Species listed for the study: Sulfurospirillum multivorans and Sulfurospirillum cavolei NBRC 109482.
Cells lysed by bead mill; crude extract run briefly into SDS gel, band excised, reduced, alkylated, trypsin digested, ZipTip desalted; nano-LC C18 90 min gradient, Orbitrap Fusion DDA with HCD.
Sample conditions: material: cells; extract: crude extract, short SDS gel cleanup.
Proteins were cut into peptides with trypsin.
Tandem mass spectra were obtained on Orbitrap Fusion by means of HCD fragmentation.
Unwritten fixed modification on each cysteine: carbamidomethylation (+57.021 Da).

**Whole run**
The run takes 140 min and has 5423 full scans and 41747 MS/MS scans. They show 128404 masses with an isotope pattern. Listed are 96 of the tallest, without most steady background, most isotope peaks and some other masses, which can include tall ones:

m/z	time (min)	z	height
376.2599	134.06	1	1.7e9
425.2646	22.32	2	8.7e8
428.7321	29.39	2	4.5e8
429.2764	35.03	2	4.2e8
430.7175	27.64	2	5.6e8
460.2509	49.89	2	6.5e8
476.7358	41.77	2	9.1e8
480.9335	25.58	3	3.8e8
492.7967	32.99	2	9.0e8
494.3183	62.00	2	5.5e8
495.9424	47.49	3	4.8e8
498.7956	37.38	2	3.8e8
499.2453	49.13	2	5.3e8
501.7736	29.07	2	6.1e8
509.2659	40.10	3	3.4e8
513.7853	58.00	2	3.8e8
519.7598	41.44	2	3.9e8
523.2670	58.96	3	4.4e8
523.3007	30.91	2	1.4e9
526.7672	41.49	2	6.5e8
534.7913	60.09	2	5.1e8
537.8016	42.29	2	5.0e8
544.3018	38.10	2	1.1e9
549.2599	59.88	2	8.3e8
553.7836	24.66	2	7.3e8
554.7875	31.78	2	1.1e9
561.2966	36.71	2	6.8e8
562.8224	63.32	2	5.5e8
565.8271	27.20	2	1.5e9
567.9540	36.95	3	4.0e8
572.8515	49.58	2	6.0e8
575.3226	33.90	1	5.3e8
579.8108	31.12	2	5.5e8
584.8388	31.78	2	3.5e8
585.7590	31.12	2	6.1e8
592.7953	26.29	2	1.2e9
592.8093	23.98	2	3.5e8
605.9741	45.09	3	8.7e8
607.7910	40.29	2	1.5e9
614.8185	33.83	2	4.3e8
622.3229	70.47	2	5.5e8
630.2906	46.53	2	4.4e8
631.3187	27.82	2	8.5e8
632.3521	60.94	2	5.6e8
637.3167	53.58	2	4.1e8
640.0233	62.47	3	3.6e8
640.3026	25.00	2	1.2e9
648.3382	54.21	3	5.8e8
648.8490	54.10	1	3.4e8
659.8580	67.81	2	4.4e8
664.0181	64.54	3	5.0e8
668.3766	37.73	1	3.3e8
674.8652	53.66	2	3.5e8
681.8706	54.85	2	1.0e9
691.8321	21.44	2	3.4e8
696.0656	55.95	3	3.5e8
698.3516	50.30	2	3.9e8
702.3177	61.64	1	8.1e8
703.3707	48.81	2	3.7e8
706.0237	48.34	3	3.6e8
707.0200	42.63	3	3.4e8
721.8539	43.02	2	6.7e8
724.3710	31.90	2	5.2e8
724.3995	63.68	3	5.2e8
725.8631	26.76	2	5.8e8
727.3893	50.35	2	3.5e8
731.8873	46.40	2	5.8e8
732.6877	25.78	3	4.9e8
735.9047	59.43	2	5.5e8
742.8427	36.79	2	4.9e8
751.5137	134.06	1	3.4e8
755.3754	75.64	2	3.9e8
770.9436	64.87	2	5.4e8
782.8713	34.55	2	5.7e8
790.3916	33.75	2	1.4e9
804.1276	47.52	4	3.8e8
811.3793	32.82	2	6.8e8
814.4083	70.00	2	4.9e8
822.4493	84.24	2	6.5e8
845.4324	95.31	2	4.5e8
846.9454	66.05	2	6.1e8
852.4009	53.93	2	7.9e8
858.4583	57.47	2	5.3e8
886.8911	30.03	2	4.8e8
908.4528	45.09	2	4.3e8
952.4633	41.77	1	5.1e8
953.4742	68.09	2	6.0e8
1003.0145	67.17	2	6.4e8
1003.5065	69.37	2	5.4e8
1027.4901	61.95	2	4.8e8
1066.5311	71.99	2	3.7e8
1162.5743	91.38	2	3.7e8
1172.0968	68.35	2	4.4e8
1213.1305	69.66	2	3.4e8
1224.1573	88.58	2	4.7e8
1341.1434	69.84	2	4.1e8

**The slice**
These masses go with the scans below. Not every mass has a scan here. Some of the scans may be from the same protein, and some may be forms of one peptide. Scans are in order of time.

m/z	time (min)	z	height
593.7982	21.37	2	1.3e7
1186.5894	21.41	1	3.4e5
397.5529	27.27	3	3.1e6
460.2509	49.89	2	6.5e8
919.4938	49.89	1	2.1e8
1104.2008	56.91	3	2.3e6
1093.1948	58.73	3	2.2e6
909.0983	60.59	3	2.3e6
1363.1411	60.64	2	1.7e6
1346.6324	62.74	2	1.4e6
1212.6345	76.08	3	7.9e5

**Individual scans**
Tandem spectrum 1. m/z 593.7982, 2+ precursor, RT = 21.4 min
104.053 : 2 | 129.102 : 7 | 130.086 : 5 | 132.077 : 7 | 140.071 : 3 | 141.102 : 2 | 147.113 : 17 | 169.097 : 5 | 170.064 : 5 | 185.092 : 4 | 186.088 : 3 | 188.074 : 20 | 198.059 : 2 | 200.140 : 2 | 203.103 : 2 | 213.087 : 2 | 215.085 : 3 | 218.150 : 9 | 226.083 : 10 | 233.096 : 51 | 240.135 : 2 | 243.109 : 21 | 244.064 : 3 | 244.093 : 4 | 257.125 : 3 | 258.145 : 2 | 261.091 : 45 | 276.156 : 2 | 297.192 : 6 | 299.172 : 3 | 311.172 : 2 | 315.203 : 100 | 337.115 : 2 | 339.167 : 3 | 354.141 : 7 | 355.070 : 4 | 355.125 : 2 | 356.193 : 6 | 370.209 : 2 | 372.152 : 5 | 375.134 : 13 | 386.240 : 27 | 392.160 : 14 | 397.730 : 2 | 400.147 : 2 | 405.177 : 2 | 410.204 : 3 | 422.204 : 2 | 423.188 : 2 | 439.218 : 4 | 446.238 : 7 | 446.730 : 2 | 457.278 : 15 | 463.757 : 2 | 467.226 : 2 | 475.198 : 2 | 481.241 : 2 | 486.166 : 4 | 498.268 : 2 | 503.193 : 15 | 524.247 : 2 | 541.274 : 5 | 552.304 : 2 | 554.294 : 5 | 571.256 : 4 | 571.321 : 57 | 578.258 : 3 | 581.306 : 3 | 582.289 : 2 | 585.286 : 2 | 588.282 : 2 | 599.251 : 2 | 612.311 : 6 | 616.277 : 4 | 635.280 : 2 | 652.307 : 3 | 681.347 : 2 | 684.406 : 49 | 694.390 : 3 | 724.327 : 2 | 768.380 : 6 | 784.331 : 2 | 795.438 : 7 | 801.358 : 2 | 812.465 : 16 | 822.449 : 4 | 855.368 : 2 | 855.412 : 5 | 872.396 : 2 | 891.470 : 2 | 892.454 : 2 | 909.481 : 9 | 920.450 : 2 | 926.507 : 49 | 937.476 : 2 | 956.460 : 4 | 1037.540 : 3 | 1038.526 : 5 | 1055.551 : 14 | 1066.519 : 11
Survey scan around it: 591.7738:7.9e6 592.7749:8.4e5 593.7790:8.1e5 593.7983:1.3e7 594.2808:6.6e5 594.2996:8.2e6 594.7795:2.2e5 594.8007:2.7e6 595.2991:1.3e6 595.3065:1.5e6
Assigned peaks: 315.203 [y3]; 571.321 [y6]; 233.096 [a2]; 684.406 [y7]; 926.507 [y9]; 261.091 [b2]; 386.240 [y4]; 243.109 [NQ internal]; 147.113 [y1]; 812.465 [y8]; 457.278 [y5]; 503.193 [b4]; 1055.551 [y10]; 375.134 [b3]; 226.083 [EN-18 internal]; 909.481 [y9-17]; 218.150 [y2]; 795.438 [y8-17]; 129.102 [y1-18]; 354.141 [ENQ-18 internal]; 356.193 [NQI internal]; 297.192 [y3-18]; 169.097 [AP internal]; 372.152 [ENQ internal]; 1038.526 [y10-17]; 554.294 [y6-17]; 130.086 [y1-17]; 244.093 [EN internal]; 486.166 [b4-17]; 616.277 [b5]; 257.125 [NAA internal]; 1037.540 [y10-18]; 186.088 [NA internal]; 299.172 [INA internal]; 588.282 [a5]; 141.102 [AP-28 internal]; 599.251 [b5-17]; 801.358 [b7]; 585.286 [p-17^2]; 855.368 [b8-17]; 370.209 [INAA internal]; 311.172 [AAPA internal]; 104.053 [M immonium]; 240.135 [AAP internal]; 463.757 [y9^2]; 872.396 [b8]; 200.140 [y2-18]; 784.331 [b7-17]; 475.198 [a4]
Top candidate: MENQINAAPAK, probability 99%
Source protein: ATP-binding protein (SMUL_0422, A0AA86DX80)

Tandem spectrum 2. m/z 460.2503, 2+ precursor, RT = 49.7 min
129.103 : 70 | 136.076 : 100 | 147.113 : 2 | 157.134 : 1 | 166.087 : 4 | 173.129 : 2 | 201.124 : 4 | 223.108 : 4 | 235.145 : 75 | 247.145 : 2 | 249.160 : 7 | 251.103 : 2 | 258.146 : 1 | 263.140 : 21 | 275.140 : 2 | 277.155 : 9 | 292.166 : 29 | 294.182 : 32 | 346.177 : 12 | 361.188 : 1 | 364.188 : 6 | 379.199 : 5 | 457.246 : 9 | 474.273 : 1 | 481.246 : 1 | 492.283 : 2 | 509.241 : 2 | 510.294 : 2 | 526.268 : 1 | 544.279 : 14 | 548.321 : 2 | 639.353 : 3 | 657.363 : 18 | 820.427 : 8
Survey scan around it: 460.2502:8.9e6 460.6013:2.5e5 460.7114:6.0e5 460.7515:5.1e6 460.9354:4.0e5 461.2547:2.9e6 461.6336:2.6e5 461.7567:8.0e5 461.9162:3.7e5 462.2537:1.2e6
Assigned peaks: 136.076 [Y immonium]; 235.145 [a2]; 294.182 [y2]; 292.166 [YK internal]; 263.140 [b2]; 657.363 [y5]; 544.279 [y4]; 346.177 [YLS-18 internal]; 277.155 [y2-17]; 457.246 [y3]; 820.427 [y6]; 364.188 [YLS internal]; 379.199 [SYK internal]; 223.108 [SY-28 internal]; 201.124 [LS internal]; 166.087 [y1]; 639.353 [y5-18]; 492.283 [LSYK internal]; 173.129 [LS-28 internal]; 251.103 [SY internal]; 526.268 [y4-18]; 361.188 [SYK-18 internal]
Top candidate: VYLSYKF, probability 99%
Source protein: Porin (SMUL_3013, A0AA86DZD5)

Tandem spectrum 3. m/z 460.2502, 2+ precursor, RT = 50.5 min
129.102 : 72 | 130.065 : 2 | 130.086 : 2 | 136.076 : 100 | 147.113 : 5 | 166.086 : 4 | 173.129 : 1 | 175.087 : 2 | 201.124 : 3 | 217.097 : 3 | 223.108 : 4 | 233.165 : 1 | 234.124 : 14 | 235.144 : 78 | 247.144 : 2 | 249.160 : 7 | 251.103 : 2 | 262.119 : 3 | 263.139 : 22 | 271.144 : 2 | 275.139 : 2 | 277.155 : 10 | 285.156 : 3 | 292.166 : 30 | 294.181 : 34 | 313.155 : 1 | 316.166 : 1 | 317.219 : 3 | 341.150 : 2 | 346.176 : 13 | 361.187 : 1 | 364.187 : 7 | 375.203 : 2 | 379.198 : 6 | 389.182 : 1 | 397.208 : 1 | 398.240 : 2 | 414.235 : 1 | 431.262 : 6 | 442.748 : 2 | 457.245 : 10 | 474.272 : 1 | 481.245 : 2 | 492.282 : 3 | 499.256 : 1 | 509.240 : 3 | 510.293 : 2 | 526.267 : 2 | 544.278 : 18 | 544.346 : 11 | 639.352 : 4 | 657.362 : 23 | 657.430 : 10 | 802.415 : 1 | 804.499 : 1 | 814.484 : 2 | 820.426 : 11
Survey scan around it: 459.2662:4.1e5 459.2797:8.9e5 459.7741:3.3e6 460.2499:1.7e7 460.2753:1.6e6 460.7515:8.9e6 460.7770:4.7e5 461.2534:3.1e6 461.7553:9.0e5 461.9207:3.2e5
The same precursor as scan 2. Recurring here: scan 2's b2, y1, y2, y3, y4, y5 and y6.
Assigned peaks: 136.076 [Y immonium]; 235.144 [a2]; 294.181 [y2]; 292.166 [YK internal]; 657.362 [y5]; 263.139 [b2]; 544.278 [y4]; 346.176 [YLS-18 internal]; 820.426 [y6]; 457.245 [y3]; 277.155 [y2-17]; 364.187 [YLS internal]; 379.198 [SYK internal]; 223.108 [SY-28 internal]; 639.352 [y5-18]; 166.086 [y1]; 492.282 [LSYK internal]; 201.124 [LS internal]; 526.267 [y4-18]; 251.103 [SY internal]; 361.187 [SYK-18 internal]; 173.129 [LS-28 internal]; 802.415 [y6-18]
Top candidate: VYLSYKF, probability 99%
Source protein: Porin (SMUL_3013, A0AA86DZD5)

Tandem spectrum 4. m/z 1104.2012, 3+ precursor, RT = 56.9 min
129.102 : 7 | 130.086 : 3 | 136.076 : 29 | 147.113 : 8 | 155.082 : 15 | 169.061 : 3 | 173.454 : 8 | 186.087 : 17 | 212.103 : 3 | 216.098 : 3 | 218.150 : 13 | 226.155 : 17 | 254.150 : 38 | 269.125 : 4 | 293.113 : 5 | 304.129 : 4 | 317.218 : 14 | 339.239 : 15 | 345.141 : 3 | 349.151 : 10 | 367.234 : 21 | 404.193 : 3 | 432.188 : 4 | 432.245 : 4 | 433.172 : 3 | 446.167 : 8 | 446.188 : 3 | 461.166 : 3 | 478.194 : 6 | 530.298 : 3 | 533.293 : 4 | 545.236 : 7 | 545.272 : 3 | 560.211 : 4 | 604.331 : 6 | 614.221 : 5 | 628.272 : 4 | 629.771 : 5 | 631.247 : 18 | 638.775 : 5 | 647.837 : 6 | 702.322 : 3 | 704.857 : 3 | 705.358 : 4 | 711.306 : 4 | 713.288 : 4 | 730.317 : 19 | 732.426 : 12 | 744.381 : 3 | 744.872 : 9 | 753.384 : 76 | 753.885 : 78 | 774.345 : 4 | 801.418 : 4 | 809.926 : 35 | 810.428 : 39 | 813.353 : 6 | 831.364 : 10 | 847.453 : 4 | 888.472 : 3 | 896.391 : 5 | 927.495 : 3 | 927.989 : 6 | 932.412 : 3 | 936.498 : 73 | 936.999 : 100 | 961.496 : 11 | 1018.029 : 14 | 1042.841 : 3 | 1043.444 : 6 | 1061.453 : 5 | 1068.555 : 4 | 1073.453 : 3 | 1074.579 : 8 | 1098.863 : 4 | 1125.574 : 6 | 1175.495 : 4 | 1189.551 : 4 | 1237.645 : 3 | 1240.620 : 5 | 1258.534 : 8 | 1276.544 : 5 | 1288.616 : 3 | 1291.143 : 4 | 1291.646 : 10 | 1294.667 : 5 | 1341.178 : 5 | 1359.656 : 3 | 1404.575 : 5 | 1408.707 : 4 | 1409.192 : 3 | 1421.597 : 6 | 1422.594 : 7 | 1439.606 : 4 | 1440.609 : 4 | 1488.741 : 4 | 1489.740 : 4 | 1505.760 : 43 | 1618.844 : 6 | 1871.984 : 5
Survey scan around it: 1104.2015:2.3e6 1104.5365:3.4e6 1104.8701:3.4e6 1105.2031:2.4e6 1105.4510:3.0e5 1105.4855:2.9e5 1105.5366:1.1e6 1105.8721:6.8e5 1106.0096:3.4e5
Assigned peaks: 936.999 [y18^2 13C]; 753.885 [y14^2 13C]; 753.384 [y14^2]; 936.498 [y18^2]; 1505.760 [y14]; 810.428 [y15^2 13C]; 254.150 [PGV internal]; 809.926 [y15^2]; 136.076 [Y immonium]; 367.234 [PGVL internal]; 730.317 [b6]; 631.247 [b5]; 186.087 [b2]; 155.082 [PG internal]; 317.218 [y3]; 1018.029 [y19^2]; 218.150 [y2]; 732.426 [y7]; 961.496 [y9]; 1291.646 [y24^2 13C]; 831.364 [b7]; 349.151 [b3]; 744.872 [y14-17^2]; 446.167 [YEH[Oxidation] internal]; 1074.579 [y10]; 147.113 [y1]; 1258.534 [b11-18]; 545.236 [YEH[Oxidation]V internal]; 1422.594 [b12-17]; 129.102 [y1-18]; 1618.844 [y15]; 1421.597 [b12-18]; 478.194 [b4]; 927.989 [y18-17^2]; 813.353 [b7-18]; 1125.574 [y21^2]; 604.331 [y6]; 647.837 [y12^2]; 1043.444 [b9-18]; 1061.453 [b9]; 1294.667 [y12]; 1276.544 [b11]; 293.113 [YE internal]; 629.771 [b11-18^2]; 614.221 [b5-17]; 638.775 [b11^2]; 1871.984 [y18]; 1240.620 [y23^2]; 533.293 [y5]; 713.288 [b6-17]; 1440.609 [b12 13C]; 1408.707 [y13]; 847.453 [y8]; 1068.555 [y20^2]; 1489.740 [y14-17 13C]; 1291.143 [y24^2]; 432.245 [y4]; 1175.495 [b10]; 801.418 [y15-17^2]; 269.125 [PNG internal]; 705.358 [y13^2 13C]; 1439.606 [b12]; 1488.741 [y14-17]; 711.306 [b12-18^2]; 432.188 [PNGY internal]; 560.211 [NYEH[Oxidation] internal]; 461.166 [b4-17]; 1237.645 [y11]; 212.103 [PN internal]; 169.061 [b2-17]; 704.857 [y13^2]; 545.272 [PNGYL internal]; 927.495 [y18-18^2]; 345.141 [TEN internal]; 744.381 [y14-18^2]; 446.188 [TTEN internal]; 702.322 [a6]; 130.086 [y1-17]; 216.098 [NT internal]; 932.412 [b8]
Top candidate: ANYEH[Oxidation]VTTENTYPGVLPNGYLNDKATDVAK, probability 75%
Source protein: Porin (SMUL_3013, A0AA86DZD5), if the peptide is right

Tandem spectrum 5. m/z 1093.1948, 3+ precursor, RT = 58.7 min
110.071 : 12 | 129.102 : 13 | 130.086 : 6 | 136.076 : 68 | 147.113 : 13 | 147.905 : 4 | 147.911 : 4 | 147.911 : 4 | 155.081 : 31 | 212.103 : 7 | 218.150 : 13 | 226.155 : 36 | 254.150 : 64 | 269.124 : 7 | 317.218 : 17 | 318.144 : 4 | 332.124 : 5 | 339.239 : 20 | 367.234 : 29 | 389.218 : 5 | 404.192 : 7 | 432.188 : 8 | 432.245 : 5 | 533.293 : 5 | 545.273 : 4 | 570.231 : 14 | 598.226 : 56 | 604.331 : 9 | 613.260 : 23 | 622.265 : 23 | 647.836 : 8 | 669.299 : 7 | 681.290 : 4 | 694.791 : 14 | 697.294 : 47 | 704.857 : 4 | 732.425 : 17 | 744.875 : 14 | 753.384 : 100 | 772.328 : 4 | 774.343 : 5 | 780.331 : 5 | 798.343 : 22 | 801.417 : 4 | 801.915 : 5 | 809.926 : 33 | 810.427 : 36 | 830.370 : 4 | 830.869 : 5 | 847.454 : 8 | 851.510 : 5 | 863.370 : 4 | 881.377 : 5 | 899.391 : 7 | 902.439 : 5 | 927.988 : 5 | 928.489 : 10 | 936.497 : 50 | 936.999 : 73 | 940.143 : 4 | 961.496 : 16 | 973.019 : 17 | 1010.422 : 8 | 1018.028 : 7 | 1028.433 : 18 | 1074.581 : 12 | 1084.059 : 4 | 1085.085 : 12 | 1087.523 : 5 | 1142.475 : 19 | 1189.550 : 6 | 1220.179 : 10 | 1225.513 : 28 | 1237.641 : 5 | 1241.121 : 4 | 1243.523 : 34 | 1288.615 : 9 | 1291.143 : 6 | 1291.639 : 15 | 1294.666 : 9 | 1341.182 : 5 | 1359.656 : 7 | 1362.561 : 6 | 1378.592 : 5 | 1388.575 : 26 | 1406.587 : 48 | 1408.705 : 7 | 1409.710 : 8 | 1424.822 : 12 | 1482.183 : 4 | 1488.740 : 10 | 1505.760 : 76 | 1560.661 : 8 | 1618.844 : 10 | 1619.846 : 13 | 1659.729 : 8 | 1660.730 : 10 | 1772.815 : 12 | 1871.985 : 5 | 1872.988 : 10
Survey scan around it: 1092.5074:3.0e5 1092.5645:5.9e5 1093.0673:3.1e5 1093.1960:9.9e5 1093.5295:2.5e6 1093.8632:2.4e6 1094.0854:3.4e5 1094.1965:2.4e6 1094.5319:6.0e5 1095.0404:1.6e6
Assigned peaks: 753.384 [y14^2]; 1505.760 [y14]; 936.999 [y18^2 13C]; 136.076 [Y immonium]; 254.150 [PGV internal]; 598.226 [b5]; 936.497 [y18^2]; 1406.587 [b12]; 697.294 [b6]; 810.427 [y15^2 13C]; 1243.523 [b11]; 809.926 [y15^2]; 155.081 [PG internal]; 367.234 [PGVL internal]; 1225.513 [b11-18]; 1388.575 [b12-18]; 622.265 [b11^2]; 613.260 [b11-18^2]; 798.343 [b7]; 1142.475 [b10]; 1028.433 [b9]; 732.425 [y7]; 317.218 [y3]; 961.496 [y9]; 1291.639 [y24^2 13C]; 744.875 [y14-17^2]; 694.791 [b12-18^2]; 570.231 [a5]; 218.150 [y2]; 1619.846 [y15 13C]; 129.102 [y1-18]; 147.113 [y1]; 1074.581 [y10]; 110.071 [H immonium]; 1772.815 [b16]; 928.489 [y18-17^2 13C]; 1618.844 [y15]; 1872.988 [y18 13C]; 1488.740 [y14-17]; 1660.730 [b15 13C]; 604.331 [y6]; 1294.666 [y12]; 1010.422 [b9-18]; 1560.661 [b14]; 432.188 [PNGY internal]; 647.836 [y12^2]; 1659.729 [b15]; 1409.710 [y13 13C]; 847.454 [y8]; 212.103 [PN internal]; 1408.705 [y13]; 669.299 [a6]; 899.391 [b8]; 1018.028 [y19^2]; 269.124 [PNG internal]; 1291.143 [y24^2]; 130.086 [y1-17]; 432.245 [y4]; 830.869 [b15^2 13C]; 927.988 [y18-17^2]; 533.293 [y5]; 881.377 [b8-18]; 1378.592 [a12]; 1087.523 [p-17^3]; 1237.641 [y11]; 1871.985 [y18]; 780.331 [b7-18]; 801.915 [y15-17^2 13C]; 332.124 [b3]; 318.144 [YPG internal]; 830.370 [b15^2]; 545.273 [PNGYL internal]; 772.328 [b14-17^2]; 704.857 [y13^2]; 801.417 [y15-17^2]
Top candidate: AN[Ammonia-loss]YEHVTTENTYPGVLPNGYLNDKATDVAK, probability 70%
Source protein: Porin (SMUL_3013, A0AA86DZD5), if the peptide is right

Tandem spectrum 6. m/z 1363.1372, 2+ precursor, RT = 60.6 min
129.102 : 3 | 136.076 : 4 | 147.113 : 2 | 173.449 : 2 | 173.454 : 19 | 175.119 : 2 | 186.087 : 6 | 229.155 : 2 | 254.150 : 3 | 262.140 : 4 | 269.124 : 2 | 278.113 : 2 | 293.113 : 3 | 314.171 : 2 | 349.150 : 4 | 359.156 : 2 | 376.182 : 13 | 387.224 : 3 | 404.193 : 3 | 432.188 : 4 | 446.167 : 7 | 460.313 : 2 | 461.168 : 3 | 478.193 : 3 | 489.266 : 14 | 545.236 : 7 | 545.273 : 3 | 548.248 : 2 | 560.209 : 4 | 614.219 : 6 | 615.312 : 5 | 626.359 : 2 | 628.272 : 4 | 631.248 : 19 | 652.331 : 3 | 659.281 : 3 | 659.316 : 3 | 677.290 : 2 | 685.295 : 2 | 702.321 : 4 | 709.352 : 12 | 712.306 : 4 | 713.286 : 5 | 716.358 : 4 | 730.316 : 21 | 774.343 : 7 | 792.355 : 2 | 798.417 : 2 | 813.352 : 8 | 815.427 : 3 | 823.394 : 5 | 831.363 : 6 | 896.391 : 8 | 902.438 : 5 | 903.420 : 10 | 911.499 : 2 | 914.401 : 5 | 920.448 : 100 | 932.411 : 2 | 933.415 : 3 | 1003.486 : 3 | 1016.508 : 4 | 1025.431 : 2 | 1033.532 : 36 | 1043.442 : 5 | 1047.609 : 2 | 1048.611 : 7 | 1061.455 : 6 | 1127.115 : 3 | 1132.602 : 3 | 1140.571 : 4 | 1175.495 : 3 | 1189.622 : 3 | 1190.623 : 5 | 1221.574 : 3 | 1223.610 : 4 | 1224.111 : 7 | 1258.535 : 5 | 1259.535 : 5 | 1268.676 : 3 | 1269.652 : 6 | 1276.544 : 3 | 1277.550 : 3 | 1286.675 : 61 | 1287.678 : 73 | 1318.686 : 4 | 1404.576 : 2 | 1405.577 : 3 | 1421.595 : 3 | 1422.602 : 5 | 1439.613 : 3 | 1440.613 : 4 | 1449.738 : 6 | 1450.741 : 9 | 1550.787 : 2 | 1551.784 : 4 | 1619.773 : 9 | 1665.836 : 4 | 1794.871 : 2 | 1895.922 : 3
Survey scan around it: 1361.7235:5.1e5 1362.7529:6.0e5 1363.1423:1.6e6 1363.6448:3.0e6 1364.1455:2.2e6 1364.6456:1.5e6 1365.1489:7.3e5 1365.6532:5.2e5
Assigned peaks: 920.448 [y8]; 1287.678 [y12 13C]; 1286.675 [y12]; 1033.532 [y9]; 730.316 [b6]; 631.248 [b5]; 489.266 [y4]; 376.182 [y3]; 709.352 [y6]; 903.420 [b16^2]; 1450.741 [y13 13C]; 813.352 [b7-18]; 545.236 [YEH[Oxidation]V internal]; 446.167 [YEH[Oxidation] internal]; 831.363 [b7]; 1449.738 [y13]; 186.087 [b2]; 1061.455 [b9]; 1269.652 [y12-17]; 614.219 [b5-17]; 1043.442 [b9-18]; 823.394 [y7]; 1259.535 [b11-18 13C]; 902.438 [y8-18]; 1422.602 [b12-18 13C]; 1258.535 [b11-18]; 914.401 [b8-18]; 713.286 [b6-17]; 432.188 [PNGY internal]; 349.150 [b3]; 560.209 [NYEH[Oxidation] internal]; 262.140 [y2]; 712.306 [b6-18]; 136.076 [Y immonium]; 1551.784 [y14 13C]; 702.321 [a6]; 1440.613 [b12 13C]; 1016.508 [y9-17]; 1421.595 [b12-18]; 478.193 [b4]; 1132.602 [y10]; 293.113 [YE internal]; 1277.550 [b11 13C]; 659.316 [PNGYLN internal]; 1175.495 [b10]; 652.331 [y5]; 254.150 [PGV internal]; 461.168 [b4-17]; 933.415 [b8 13C]; 545.273 [PNGYL internal]; 1276.544 [b11]; 1189.622 [y11]; 129.102 [y1-18]; 1439.613 [b12]; 932.411 [b8]; 359.156 [y3-17]; 1550.787 [y14]; 147.113 [y1]; 269.124 [PNG internal]; 278.113 [NY internal]
Top candidate: ANYEH[Oxidation]VTTENTYPGVLPNGYLNDK, probability 90%
Source protein: Porin (SMUL_3013, A0AA86DZD5)

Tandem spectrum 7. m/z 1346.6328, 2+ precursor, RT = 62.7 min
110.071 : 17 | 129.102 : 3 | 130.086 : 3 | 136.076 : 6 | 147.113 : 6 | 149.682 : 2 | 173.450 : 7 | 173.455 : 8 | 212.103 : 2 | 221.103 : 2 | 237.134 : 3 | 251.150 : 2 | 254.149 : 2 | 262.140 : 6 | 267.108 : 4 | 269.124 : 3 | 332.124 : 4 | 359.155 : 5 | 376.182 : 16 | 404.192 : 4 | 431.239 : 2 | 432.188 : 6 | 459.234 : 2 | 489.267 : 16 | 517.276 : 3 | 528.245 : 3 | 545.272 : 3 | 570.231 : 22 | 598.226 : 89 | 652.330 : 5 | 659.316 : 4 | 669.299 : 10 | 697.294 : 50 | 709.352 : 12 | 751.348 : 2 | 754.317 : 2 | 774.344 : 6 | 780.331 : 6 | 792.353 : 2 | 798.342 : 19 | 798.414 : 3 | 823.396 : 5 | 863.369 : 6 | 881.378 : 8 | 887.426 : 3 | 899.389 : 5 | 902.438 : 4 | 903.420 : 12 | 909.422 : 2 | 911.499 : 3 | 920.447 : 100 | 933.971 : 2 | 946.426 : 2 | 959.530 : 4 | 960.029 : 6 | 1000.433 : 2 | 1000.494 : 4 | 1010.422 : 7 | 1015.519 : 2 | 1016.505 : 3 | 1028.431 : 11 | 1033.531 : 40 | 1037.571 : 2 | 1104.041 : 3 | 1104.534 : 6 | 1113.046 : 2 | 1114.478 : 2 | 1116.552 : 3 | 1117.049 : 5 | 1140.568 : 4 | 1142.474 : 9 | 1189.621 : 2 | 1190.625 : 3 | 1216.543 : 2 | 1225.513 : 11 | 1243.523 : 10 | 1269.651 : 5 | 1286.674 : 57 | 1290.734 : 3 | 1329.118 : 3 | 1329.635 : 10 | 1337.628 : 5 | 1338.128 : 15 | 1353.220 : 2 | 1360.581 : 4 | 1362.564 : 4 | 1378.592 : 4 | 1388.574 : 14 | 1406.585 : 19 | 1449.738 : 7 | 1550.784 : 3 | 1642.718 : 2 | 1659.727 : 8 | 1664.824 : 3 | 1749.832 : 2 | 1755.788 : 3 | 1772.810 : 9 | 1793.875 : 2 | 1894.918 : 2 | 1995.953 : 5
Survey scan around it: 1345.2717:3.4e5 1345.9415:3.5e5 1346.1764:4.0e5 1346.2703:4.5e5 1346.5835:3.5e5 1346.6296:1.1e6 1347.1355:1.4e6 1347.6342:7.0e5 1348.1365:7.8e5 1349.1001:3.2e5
Relative to scan 6, the neutral mass is about 33.01 Da lighter. Shared peaks include scan 6's y6, y7, y8, y9, y11, y12, y13 and y14. Moved by the same mass: scan 6's b5 to 598.226, b6 to 697.294, b7 to 798.342, b8 to 899.389, b9 to 1028.431.
Assigned peaks: 920.447 [y8]; 598.226 [b5]; 1286.674 [y12]; 697.294 [b6]; 1033.531 [y9]; 570.231 [a5]; 1406.585 [b12]; 798.342 [b7]; 110.071 [H immonium]; 489.267 [y4]; 376.182 [y3]; 1338.128 [p-17^2]; 1388.574 [b12-18]; 903.420 [y8-17]; 709.352 [y6]; 1225.513 [b11-18]; 1028.431 [b9]; 669.299 [a6]; 1243.523 [b11]; 1142.474 [b10]; 1772.810 [b16]; 881.378 [b8-18]; 1659.727 [b15]; 1449.738 [y13]; 1010.422 [b9-18]; 780.331 [b7-18]; 147.113 [y1]; 262.140 [y2]; 432.188 [PNGY internal]; 136.076 [Y immonium]; 652.330 [y5]; 1117.049 [y20^2 13C]; 1337.628 [p-18^2]; 899.389 [b8]; 1995.953 [y18]; 1269.651 [y12-17]; 823.396 [y7]; 359.155 [y3-17]; 902.438 [y8-18]; 1378.592 [a12]; 267.108 [EH internal]; 332.124 [b3]; 659.316 [PNGYLN internal]; 1116.552 [y20^2]; 130.086 [y1-17]; 237.134 [HV internal]; 1664.824 [y15]; 1550.784 [y14]; 129.102 [y1-18]; 269.124 [PNG internal]; 545.272 [PNGYL internal]; 1016.505 [y9-17]; 1190.625 [y11 13C]; 1755.788 [b16-17]; 1793.875 [y16]; 1189.621 [y11]; 212.103 [PN internal]; 1015.519 [y9-18]; 254.149 [PGV internal]; 1894.918 [y17]; 1114.478 [a10]; 1000.433 [a9]
Top candidate: AN[Ammonia-loss]YEHVTTENTYPGVLPNGYLNDK, probability 70%
Source protein: Porin (SMUL_3013, A0AA86DZD5), if the peptide is right

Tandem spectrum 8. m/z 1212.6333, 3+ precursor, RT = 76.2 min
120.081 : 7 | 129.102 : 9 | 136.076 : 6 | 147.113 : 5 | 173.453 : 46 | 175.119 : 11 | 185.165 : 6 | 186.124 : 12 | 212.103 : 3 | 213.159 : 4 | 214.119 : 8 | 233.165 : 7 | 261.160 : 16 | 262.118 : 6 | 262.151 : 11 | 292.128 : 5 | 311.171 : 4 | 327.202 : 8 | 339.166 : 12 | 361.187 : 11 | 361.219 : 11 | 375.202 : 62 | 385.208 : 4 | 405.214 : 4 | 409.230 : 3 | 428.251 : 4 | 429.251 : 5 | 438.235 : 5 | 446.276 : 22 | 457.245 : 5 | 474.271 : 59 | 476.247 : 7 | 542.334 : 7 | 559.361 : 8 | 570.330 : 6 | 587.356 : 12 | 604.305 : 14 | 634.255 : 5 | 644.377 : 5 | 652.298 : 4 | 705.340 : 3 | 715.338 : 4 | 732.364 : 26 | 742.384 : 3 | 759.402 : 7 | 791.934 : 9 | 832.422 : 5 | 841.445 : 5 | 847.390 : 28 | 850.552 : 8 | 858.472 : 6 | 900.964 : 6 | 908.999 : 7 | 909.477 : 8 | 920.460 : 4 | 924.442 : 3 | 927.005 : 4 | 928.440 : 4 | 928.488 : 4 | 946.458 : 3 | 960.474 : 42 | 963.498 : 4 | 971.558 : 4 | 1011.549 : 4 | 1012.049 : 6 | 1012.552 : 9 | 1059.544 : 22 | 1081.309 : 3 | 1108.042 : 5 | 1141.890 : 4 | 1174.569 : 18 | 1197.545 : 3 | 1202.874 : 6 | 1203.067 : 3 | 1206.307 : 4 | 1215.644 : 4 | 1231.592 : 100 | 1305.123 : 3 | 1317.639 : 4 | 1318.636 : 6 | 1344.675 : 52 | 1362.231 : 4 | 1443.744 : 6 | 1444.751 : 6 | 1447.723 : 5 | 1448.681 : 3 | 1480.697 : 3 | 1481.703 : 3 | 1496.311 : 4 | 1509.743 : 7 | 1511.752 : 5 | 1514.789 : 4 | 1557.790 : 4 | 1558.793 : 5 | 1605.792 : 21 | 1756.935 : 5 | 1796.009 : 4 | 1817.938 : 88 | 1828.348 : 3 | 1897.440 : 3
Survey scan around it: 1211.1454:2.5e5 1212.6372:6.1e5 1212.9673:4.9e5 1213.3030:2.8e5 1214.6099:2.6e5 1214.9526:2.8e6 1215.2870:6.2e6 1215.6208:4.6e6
Assigned peaks: none
Top candidate: no peptide assigned

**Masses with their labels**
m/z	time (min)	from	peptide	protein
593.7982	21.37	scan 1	MENQINAAPAK	ATP-binding protein (A0AA86DX80)
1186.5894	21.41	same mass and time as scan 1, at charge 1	MENQINAAPAK	ATP-binding protein (A0AA86DX80)
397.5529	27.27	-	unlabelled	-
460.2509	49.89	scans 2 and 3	VYLSYKF	Porin (A0AA86DZD5)
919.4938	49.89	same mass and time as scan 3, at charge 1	VYLSYKF	Porin (A0AA86DZD5)
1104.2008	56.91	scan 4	ANYEH[Oxidation]VTTENTYPGVLPNGYLNDKATDVAK (uncertain)	Porin (A0AA86DZD5), if the peptide is right
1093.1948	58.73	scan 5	AN[Ammonia-loss]YEHVTTENTYPGVLPNGYLNDKATDVAK (uncertain)	Porin (A0AA86DZD5), if the peptide is right
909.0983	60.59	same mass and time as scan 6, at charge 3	ANYEH[Oxidation]VTTENTYPGVLPNGYLNDK	Porin (A0AA86DZD5)
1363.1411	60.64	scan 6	ANYEH[Oxidation]VTTENTYPGVLPNGYLNDK	Porin (A0AA86DZD5)
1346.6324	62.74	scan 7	AN[Ammonia-loss]YEHVTTENTYPGVLPNGYLNDK (uncertain)	Porin (A0AA86DZD5), if the peptide is right
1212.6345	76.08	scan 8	unlabelled	-

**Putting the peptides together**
- Scans 2, 3 and 6: 2 peptides of Porin (SMUL_3013, A0AA86DZD5). These scans cover residues 380-403 and 410-416 of its 416 residues. Scans 4, 5 and 7 may belong here too.